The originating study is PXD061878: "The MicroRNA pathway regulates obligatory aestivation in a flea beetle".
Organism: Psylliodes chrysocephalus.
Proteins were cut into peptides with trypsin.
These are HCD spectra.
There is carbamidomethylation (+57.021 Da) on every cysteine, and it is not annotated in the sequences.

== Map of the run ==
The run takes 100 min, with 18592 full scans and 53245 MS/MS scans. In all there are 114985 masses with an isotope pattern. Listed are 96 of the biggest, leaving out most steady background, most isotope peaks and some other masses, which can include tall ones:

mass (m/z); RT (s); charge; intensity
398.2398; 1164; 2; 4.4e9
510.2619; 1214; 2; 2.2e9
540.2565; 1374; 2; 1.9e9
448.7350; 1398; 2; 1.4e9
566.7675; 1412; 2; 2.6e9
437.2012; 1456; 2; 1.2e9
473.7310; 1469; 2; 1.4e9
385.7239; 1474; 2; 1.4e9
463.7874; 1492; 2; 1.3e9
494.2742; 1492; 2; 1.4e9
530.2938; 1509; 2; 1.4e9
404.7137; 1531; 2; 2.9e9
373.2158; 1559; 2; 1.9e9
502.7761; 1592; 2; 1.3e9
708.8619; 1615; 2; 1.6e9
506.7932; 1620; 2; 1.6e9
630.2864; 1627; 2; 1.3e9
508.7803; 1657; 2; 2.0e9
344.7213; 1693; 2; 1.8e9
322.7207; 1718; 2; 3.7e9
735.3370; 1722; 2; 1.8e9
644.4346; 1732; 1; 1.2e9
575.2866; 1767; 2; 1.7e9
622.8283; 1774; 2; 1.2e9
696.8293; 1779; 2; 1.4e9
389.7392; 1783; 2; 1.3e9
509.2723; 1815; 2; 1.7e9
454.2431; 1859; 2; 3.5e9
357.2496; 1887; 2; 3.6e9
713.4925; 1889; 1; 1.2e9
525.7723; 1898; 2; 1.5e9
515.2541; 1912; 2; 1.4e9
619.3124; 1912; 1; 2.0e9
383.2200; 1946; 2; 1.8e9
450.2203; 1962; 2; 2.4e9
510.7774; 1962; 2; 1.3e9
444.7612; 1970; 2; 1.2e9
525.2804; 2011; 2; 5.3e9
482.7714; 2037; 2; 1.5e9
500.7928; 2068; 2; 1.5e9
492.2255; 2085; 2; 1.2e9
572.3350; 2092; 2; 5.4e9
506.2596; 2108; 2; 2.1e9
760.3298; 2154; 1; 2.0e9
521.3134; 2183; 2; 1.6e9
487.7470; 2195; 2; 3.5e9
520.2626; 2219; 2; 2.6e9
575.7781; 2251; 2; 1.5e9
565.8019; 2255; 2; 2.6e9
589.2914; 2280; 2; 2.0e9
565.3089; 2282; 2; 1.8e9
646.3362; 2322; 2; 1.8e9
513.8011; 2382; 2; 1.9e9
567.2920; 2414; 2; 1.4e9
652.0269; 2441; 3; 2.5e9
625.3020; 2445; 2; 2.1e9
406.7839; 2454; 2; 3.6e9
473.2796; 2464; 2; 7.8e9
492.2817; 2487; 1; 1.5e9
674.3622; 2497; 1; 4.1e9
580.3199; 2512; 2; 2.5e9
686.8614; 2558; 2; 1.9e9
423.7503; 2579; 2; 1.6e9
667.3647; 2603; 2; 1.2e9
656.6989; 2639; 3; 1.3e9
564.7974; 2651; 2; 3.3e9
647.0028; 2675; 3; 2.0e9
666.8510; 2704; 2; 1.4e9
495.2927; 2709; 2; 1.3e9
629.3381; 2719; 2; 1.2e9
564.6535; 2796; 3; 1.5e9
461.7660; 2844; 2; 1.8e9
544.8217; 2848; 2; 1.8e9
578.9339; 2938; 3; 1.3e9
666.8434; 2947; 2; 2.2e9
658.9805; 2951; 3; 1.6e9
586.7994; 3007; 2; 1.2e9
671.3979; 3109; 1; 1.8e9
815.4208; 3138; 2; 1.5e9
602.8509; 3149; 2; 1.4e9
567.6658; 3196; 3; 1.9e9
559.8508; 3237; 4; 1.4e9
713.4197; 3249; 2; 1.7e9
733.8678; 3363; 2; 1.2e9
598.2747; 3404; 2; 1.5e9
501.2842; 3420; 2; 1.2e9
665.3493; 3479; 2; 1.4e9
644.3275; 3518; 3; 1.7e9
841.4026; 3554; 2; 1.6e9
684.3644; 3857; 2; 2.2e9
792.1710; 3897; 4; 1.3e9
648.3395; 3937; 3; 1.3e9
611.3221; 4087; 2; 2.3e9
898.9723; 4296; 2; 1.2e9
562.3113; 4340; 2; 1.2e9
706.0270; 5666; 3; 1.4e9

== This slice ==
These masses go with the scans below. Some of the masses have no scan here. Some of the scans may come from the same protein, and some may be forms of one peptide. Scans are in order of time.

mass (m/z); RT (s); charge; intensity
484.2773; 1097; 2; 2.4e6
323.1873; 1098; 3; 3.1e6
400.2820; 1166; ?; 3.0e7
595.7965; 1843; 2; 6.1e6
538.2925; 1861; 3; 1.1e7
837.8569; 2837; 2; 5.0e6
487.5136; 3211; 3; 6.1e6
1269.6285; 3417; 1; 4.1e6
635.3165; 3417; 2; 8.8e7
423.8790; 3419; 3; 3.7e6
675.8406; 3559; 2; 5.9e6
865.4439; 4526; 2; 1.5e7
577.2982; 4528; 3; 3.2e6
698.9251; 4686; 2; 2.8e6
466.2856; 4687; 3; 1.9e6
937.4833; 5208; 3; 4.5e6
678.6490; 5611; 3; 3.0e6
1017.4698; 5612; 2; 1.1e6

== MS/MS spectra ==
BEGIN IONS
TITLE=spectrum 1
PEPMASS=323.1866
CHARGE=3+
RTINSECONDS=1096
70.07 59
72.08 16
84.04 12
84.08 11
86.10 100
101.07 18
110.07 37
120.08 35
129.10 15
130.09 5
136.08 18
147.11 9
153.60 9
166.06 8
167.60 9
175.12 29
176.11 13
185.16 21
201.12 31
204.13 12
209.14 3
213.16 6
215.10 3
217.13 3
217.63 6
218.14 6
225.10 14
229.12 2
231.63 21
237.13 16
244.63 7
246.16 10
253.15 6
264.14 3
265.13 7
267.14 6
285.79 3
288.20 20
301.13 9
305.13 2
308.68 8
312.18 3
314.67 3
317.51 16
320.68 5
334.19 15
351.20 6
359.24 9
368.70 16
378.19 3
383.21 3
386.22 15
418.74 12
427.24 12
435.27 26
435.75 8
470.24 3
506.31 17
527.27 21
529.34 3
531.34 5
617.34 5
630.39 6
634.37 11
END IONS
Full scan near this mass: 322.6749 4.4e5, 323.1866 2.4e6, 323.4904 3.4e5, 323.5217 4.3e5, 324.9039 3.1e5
Fragment assignments:
- 175.12: y1
- 288.20: y2
- 435.27: y3
- 218.14: y3^2
- 506.31: y4
- 634.37: y5
- 386.22: y6^2
- 435.75: y7^2
- 334.19: b3
- 167.60: b3^2
- 231.63: b4^2
- 267.14: b5^2
- 617.34: y5-17
- 427.24: y7-17^2
- 317.51: p-17^3
- 209.14: internal VH-28
- 237.13: internal VH
- 70.07: imm(P)
- 72.08: imm(V)
- 84.04: imm(Q-17)
- 86.10: imm(L/I)
- 101.07: imm(Q)
- 110.07: imm(H)
- 120.08: imm(F)
Call: PVHQAFLR
Estimated confidence: high, 90%
Other possibilities: none found

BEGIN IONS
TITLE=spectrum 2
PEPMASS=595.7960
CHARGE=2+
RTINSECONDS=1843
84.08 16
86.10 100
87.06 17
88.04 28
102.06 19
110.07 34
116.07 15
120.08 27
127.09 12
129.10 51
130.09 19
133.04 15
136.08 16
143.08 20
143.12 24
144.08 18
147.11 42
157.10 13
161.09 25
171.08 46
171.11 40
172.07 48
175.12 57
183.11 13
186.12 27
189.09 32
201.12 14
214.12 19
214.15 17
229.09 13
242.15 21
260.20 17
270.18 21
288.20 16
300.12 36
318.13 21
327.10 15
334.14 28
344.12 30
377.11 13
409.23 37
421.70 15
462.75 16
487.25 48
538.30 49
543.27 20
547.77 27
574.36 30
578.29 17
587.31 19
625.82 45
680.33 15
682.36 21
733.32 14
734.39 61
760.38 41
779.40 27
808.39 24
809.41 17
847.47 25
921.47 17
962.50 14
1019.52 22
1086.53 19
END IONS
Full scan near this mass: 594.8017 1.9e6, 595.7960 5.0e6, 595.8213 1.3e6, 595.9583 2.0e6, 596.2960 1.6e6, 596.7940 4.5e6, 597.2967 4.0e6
Fragment assignments:
- 147.11: y1
- 260.20: y2
- 574.36: y5
- 734.39: y6
- 847.47: y7
- 962.50: y8
- 1019.52: y9
- 172.07: b2
- 229.09: b3
- 344.12: b4
- 129.10: y1-18
- 130.09: y1-17
- 327.10: b4-17
- 87.06: a1
- 144.08: a2
- 84.08: imm(K-17)
- 86.10: imm(L/I)
- 88.04: imm(D)
- 133.04: imm(C(cam))
Call: NGGDICSNLLK
Estimated confidence: very high, 99%
Other possibilities: none found

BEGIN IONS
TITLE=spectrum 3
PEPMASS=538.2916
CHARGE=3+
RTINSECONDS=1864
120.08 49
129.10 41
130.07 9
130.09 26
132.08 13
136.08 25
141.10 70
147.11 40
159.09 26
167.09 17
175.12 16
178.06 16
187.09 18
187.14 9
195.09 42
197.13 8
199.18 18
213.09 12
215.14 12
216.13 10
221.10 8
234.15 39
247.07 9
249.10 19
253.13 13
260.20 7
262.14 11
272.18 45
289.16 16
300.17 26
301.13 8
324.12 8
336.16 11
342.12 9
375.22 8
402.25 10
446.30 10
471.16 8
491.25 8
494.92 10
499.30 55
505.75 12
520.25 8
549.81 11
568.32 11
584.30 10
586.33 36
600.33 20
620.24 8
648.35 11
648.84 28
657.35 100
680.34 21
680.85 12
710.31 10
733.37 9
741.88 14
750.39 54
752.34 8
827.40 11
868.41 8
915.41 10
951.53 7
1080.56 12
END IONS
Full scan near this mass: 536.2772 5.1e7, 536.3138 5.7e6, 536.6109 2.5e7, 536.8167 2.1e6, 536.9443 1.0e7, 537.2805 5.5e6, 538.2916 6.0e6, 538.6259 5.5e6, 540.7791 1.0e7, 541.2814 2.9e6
Fragment assignments:
- 147.11: y1
- 234.15: y2
- 446.30: y4
- 951.53: y8
- 549.81: y9^2
- 600.33: y10^2
- 657.35: y11^2
- 750.39: y12^2
- 300.17: b2
- 584.30: b9^2
- 129.10: y1-18
- 130.09: y1-17
- 216.13: y2-18
- 215.14: y4-17^2
- 648.35: y11-18^2
- 648.84: y11-17^2
- 741.88: y12-17^2
- 272.18: a2
- 213.09: internal PD
- 301.13: internal WN
- 120.08: imm(F)
- 159.09: imm(W)
Call: LWNTFHRPDLVSK
Estimated confidence: very high, 99%
Other possibilities: none found

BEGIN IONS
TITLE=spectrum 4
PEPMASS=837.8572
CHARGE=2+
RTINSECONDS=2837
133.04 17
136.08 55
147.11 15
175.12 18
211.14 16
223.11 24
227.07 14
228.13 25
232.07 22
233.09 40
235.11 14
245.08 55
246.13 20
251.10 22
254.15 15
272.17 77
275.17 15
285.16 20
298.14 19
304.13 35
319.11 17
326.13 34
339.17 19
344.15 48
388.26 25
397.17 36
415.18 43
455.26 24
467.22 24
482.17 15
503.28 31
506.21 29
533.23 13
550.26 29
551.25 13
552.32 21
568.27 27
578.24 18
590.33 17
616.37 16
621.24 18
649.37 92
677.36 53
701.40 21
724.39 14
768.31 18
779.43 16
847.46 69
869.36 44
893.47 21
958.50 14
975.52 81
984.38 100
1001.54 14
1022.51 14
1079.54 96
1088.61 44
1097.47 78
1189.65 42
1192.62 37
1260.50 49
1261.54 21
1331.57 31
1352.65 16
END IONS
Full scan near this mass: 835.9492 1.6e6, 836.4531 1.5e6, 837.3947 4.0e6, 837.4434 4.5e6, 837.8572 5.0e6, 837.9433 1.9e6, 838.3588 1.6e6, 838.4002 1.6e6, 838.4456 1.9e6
Fragment assignments:
- 175.12: y1
- 506.21: y4
- 621.24: y5
- 768.31: y6
- 869.36: y7
- 984.38: y8
- 1097.47: y9
- 1331.57: y11
- 245.08: b2
- 344.15: b3
- 415.18: b4
- 578.24: b5
- 227.07: b2-18
- 326.13: b3-18
- 397.17: b4-18
- 133.04: imm(C(cam))
- 136.08: imm(Y)
Call: EDVAYIDTFDCNGR
Estimated confidence: very high, 99%
Other possibilities: none found
Likely co-fragmented peptide: EGLNATIQGISGTGSLR (2+, m/z 837.44): y6 590.33, y7 677.36, y9 847.46, y10 975.52, y11 1088.61, y12 1189.65

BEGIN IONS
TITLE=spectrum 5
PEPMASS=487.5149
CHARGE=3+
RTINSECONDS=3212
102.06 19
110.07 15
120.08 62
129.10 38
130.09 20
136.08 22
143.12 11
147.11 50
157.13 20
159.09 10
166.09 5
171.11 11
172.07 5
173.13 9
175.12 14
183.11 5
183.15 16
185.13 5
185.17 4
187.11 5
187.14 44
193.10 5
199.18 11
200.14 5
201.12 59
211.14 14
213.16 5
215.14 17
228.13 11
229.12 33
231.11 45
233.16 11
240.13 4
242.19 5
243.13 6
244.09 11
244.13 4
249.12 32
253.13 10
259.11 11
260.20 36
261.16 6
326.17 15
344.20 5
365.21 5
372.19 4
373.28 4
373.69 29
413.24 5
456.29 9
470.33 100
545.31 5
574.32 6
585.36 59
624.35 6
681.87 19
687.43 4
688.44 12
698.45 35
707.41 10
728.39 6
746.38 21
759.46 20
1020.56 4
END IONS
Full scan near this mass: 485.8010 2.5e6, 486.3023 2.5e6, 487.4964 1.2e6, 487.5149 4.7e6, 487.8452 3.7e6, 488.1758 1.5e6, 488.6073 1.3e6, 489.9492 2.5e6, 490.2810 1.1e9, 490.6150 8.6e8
Fragment assignments: nothing assigned
Call: not identified

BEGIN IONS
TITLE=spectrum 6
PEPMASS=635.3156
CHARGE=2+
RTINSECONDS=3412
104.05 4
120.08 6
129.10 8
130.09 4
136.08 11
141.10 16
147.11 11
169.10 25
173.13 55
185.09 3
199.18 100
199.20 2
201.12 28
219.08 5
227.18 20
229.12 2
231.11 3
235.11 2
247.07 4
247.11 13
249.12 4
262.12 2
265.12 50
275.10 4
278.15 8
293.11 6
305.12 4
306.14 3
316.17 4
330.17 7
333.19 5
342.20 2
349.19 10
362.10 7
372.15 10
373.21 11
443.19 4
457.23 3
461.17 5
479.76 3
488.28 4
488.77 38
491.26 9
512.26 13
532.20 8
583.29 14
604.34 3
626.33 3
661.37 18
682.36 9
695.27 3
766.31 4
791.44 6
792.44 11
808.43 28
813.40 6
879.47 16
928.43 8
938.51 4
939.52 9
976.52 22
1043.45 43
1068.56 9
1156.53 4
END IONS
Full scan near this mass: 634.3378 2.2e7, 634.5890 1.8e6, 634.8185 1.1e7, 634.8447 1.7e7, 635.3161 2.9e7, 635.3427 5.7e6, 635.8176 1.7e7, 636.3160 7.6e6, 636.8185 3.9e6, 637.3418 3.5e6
Fragment assignments:
- 147.11: y1
- 333.19: y2
- 491.26: y4
- 604.34: y5
- 661.37: y6
- 808.43: y7
- 879.47: y8
- 976.52: y9
- 488.77: y9^2
- 293.11: b2
- 129.10: y1-18
- 130.09: y1-17
- 316.17: y2-17
- 479.76: y9-18^2
- 275.10: b2-18
- 372.15: b3-18
- 443.19: b4-18
- 265.12: a2
- 120.08: imm(F)
- 136.08: imm(Y)
Call: EYPAFGLGTWK at M+1
Estimated confidence: high, 90%
Other possibilities: none found

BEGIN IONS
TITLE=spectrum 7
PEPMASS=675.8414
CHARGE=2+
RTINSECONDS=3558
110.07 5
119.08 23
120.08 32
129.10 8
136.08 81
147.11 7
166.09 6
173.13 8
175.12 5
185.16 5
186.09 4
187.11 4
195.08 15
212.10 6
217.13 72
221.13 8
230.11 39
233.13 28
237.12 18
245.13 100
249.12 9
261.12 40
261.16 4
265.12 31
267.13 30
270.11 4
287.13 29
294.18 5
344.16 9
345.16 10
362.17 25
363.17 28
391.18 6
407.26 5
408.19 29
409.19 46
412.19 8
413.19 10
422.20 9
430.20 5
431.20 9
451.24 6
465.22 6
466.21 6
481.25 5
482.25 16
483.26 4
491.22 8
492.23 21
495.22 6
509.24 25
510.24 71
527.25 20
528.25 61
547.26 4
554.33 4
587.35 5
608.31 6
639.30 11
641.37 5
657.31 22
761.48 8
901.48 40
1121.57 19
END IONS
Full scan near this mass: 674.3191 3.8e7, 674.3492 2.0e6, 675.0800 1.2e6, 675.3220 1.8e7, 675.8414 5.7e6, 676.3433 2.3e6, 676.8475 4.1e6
Fragment assignments:
- 147.11: y1
- 294.18: y2
- 407.26: y3
- 554.33: y4
- 641.37: y5
- 901.48: y7
- 451.24: y7^2
- 1121.57: y9
- 230.11: b2
- 287.13: b3
- 129.10: y1-18
- 212.10: b2-18
- 270.11: b3-17
- 495.22: internal PYSF
- 608.31: internal PYSFL
- 120.08: imm(F)
- 136.08: imm(Y)
Call: TQGYPYSFLFK
Estimated confidence: very high, 99%
Other possibilities: none found

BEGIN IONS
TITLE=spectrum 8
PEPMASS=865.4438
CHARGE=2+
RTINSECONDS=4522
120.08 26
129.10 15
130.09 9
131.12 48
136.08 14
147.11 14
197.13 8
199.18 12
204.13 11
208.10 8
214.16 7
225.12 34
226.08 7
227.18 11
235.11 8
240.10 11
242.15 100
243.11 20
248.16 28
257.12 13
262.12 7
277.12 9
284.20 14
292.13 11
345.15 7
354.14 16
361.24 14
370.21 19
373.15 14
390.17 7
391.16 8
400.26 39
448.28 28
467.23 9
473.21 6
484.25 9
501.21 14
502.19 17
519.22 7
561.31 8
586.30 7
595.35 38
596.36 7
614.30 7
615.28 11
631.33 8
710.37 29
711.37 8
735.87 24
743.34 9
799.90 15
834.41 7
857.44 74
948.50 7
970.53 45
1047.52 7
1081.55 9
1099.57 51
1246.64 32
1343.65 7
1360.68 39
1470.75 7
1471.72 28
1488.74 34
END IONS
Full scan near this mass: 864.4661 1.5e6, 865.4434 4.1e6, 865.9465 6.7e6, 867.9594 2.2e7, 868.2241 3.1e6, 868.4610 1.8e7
Fragment assignments:
- 147.11: y1
- 248.16: y2
- 361.24: y3
- 448.28: y4
- 595.35: y5
- 710.37: y6
- 857.44: y7
- 970.53: y8
- 1099.57: y9
- 1246.64: y10
- 1360.68: y11
- 1488.74: y12
- 242.15: b2
- 370.21: b3
- 484.25: b4
- 631.33: b5
- 129.10: y1-18
- 130.09: y1-17
- 1081.55: y9-18
- 1343.65: y11-17
- 1471.72: y12-17
- 735.87: y12-18^2
- 799.90: y13-18^2
- 225.12: b2-17
- 467.23: b4-17
- 614.30: b5-17
- 743.34: b6-17
- 214.16: a2
- 235.11: internal FS
- 243.11: internal QN
- 257.12: internal QQ
- 262.12: internal NF
- 277.12: internal FE
- 373.15: internal NFE-18
- 391.16: internal NFE
- 120.08: imm(F)
Call: LQQNFEIFDFSLTK
Estimated confidence: very high, 99%
Other possibilities: none found

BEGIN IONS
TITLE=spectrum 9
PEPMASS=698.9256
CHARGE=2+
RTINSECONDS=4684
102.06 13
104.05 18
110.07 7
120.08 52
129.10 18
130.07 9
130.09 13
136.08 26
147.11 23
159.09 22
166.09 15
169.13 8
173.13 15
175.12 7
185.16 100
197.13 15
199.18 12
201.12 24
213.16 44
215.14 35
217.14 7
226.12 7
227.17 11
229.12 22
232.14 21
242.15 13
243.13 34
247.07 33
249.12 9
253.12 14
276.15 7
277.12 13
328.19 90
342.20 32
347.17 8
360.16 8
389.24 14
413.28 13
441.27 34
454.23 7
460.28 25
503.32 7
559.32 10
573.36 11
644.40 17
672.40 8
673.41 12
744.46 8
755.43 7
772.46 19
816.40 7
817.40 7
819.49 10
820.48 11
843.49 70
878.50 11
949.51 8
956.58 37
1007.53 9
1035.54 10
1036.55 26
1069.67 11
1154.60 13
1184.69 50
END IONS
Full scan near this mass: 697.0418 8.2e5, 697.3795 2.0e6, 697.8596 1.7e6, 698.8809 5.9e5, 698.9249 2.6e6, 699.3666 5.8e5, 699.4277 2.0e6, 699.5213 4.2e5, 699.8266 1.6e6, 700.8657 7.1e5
Fragment assignments:
- 147.11: y1
- 276.15: y2
- 389.24: y3
- 460.28: y4
- 573.36: y5
- 644.40: y6
- 772.46: y7
- 843.49: y8
- 956.58: y9
- 1069.67: y10
- 1184.69: y11
- 213.16: b2
- 328.19: b3
- 441.27: b4
- 129.10: y1-18
- 130.09: y1-17
- 755.43: y7-17
- 185.16: a2
- 199.18: internal LL-28
- 201.12: internal ID-28
- 215.14: internal LE-28
- 227.17: internal LL
- 229.12: internal ID
- 243.13: internal LE
- 342.20: internal IDL
- 102.06: imm(E)
Call: VIDLLAQALALEK
Estimated confidence: very high, 99%
Other possibilities: none found

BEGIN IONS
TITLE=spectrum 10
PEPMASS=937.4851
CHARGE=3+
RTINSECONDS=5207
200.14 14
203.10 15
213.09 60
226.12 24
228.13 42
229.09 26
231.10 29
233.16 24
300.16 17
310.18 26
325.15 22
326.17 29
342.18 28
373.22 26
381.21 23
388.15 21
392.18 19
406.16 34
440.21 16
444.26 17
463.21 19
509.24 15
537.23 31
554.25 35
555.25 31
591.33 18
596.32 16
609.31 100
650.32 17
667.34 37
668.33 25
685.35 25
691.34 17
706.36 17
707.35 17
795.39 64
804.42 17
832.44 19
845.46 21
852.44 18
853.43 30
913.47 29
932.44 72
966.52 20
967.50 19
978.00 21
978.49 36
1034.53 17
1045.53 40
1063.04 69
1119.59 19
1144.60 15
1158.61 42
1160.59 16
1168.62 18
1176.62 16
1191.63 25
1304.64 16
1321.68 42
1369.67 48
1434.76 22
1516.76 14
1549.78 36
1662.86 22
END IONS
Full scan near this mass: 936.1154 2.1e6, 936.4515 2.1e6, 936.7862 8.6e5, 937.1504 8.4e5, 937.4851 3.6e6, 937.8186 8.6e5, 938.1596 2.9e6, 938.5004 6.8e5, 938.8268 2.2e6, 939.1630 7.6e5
Fragment assignments:
- 310.18: y2
- 381.21: y3
- 609.31: y5
- 795.39: y6
- 932.44: y7
- 1045.53: y8
- 1158.61: y9
- 1321.68: y10
- 1434.76: y11
- 1549.78: y12
- 1662.86: y13
- 913.47: y14^2
- 978.00: y15^2
- 1034.53: y16^2
- 1063.04: y17^2
- 1119.59: y18^2
- 1176.62: y19^2
- 231.10: b2
- 685.35: b6
- 213.09: b2-18
- 326.17: b3-18
- 440.21: b4-18
- 554.25: b5-18
- 555.25: b5-17
- 667.34: b6-18
- 203.10: a2
- 200.14: internal LN-28
- 228.13: internal LN
- 229.09: internal NN
- 342.18: internal LNN
- 392.18: internal YLD
- 978.49: y15^2 M+1
Call: ETLNNLGLEYLDLYLIHWPMAYK at M+1
Estimated confidence: very high, 99%
Other possibilities: none found

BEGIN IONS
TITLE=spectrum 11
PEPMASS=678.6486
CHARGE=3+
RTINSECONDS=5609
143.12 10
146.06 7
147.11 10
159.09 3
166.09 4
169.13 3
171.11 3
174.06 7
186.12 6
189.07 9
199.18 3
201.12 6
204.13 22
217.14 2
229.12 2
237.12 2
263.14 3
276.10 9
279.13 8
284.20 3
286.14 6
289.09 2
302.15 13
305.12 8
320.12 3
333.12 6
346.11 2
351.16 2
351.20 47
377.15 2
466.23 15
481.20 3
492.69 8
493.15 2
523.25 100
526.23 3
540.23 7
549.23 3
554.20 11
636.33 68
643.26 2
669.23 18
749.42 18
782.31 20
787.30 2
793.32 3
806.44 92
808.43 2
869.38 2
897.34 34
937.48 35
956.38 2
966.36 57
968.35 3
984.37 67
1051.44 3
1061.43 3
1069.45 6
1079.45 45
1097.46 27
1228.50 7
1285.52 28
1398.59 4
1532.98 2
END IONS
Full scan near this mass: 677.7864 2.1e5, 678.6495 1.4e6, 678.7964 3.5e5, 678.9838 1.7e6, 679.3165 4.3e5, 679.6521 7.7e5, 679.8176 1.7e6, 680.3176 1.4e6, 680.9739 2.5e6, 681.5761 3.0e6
Fragment assignments:
- 147.11: y1
- 204.13: y2
- 351.20: y3
- 466.23: y4
- 523.25: y5
- 636.33: y6
- 749.42: y7
- 806.44: y8
- 937.48: y9
- 174.06: b1
- 289.09: b2
- 346.11: b3
- 554.20: b5
- 669.23: b6
- 782.31: b7
- 897.34: b8
- 984.37: b9
- 492.69: b9^2
- 1097.46: b10
- 549.23: b10^2
- 1228.50: b11
- 1285.52: b12
- 643.26: b12^2
- 1398.59: b13
- 186.12: y2-18
- 966.36: b9-18
- 1079.45: b10-18
- 540.23: b10-18^2
- 146.06: a1
- 956.38: a9
- 143.12: internal GL-28
- 171.11: internal GL
- 189.07: internal MG
- 201.12: internal SL
- 229.12: internal DL
- 284.20: internal GLL
- 286.14: internal LGD
- 302.15: internal LMG
- 320.12: internal GDF
- 377.15: internal GDFG
- 481.20: internal HDLD
Call: (ac)-MDGAHDLDSLMGLLGDFGK
Estimated confidence: very high, 99%
Other possibilities: none found

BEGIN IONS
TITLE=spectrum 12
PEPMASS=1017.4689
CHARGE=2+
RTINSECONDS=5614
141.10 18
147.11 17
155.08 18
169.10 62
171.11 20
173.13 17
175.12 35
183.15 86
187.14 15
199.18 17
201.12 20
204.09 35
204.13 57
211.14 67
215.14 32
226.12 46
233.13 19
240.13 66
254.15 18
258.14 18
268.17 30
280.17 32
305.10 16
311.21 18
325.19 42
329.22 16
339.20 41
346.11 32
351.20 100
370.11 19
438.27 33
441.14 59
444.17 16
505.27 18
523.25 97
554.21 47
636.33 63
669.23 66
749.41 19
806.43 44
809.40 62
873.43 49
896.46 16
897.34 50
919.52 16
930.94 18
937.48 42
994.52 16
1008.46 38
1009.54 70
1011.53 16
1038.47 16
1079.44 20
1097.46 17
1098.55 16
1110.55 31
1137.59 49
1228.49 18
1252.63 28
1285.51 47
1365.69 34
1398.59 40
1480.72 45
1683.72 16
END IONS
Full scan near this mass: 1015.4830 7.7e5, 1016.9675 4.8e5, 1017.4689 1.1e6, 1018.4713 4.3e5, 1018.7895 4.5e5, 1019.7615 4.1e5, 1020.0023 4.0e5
The same neutral mass as scan 11, in a different charge state and at about the same time. The peaks in common include that scan's y1, y2, y3, y5, y6, y7, y8 and y9.
Fragment assignments:
- 147.11: y1
- 204.13: y2
- 351.20: y3
- 523.25: y5
- 636.33: y6
- 749.41: y7
- 806.43: y8
- 937.48: y9
- 1137.59: y11
- 1252.63: y12
- 1365.69: y13
- 1480.72: y14
- 809.40: y15^2
- 873.43: y17^2
- 930.94: y18^2
- 346.11: b3
- 554.21: b5
- 669.23: b6
- 897.34: b8
- 1097.46: b10
- 1228.49: b11
- 1285.51: b12
- 1398.59: b13
- 1683.72: b16
- 1079.44: b10-18
- 1008.46: p-18^2
- 171.11: internal GL
- 173.13: internal SL-28
- 201.12: internal SL
Call: (ac)-MDGAHDLDSLMGLLGDFGK
Estimated confidence: very high, 99%
Other possibilities: none found

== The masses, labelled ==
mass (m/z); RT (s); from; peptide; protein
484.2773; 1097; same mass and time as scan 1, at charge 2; PVHQAFLR; -
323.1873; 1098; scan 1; PVHQAFLR; -
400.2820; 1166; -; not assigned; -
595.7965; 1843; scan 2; NGGDICSNLLK; AB hydrolase-1 domain-containing protein (A0A9P0D9W1)
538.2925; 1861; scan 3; LWNTFHRPDLVSK; NADP-dependent oxidoreductase domain-containing protein (A0A9P0GD85)
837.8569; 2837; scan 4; EDVAYIDTFDCNGR; NADP-dependent oxidoreductase domain-containing protein (A0A9P0GD85)
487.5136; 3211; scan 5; not assigned; -
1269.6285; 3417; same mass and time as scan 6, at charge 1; EYPAFGLGTWK at M+1; NADP-dependent oxidoreductase domain-containing protein (A0A9P0GD85)
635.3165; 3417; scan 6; EYPAFGLGTWK at M+1; NADP-dependent oxidoreductase domain-containing protein (A0A9P0GD85)
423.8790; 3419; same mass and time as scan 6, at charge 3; EYPAFGLGTWK at M+1; NADP-dependent oxidoreductase domain-containing protein (A0A9P0GD85)
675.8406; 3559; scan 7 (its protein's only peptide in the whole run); TQGYPYSFLFK; Tumor suppressor candidate 3 (A0A9P0G5Q9) (rests on one peptide)
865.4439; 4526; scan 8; LQQNFEIFDFSLTK; NADP-dependent oxidoreductase domain-containing protein (A0A9P0GD85)
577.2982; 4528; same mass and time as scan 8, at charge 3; LQQNFEIFDFSLTK; NADP-dependent oxidoreductase domain-containing protein (A0A9P0GD85)
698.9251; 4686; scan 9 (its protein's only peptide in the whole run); VIDLLAQALALEK; U1-type domain-containing protein (A0A9P0G8Z1) (rests on one peptide)
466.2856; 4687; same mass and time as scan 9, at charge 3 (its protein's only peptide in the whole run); VIDLLAQALALEK; U1-type domain-containing protein (A0A9P0G8Z1) (rests on one peptide)
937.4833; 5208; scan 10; ETLNNLGLEYLDLYLIHWPMAYK at M+1; NADP-dependent oxidoreductase domain-containing protein (A0A9P0GD85)
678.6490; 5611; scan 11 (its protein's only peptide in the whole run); (ac)-MDGAHDLDSLMGLLGDFGK; Major facilitator superfamily (MFS) profile domain-containing protein (A0A9P0D9E9) (rests on one peptide)
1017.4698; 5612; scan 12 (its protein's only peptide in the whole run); (ac)-MDGAHDLDSLMGLLGDFGK; Major facilitator superfamily (MFS) profile domain-containing protein (A0A9P0D9E9) (rests on one peptide)

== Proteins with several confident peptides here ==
- Scans 3, 4, 6, 8 and 10: 5 peptides of NADP-dependent oxidoreductase domain-containing protein (PSYICH_LOCUS5853, A0A9P0GD85). These scans cover residues 14-24, 81-93, 97-119 and 262-289 of its 309 residues.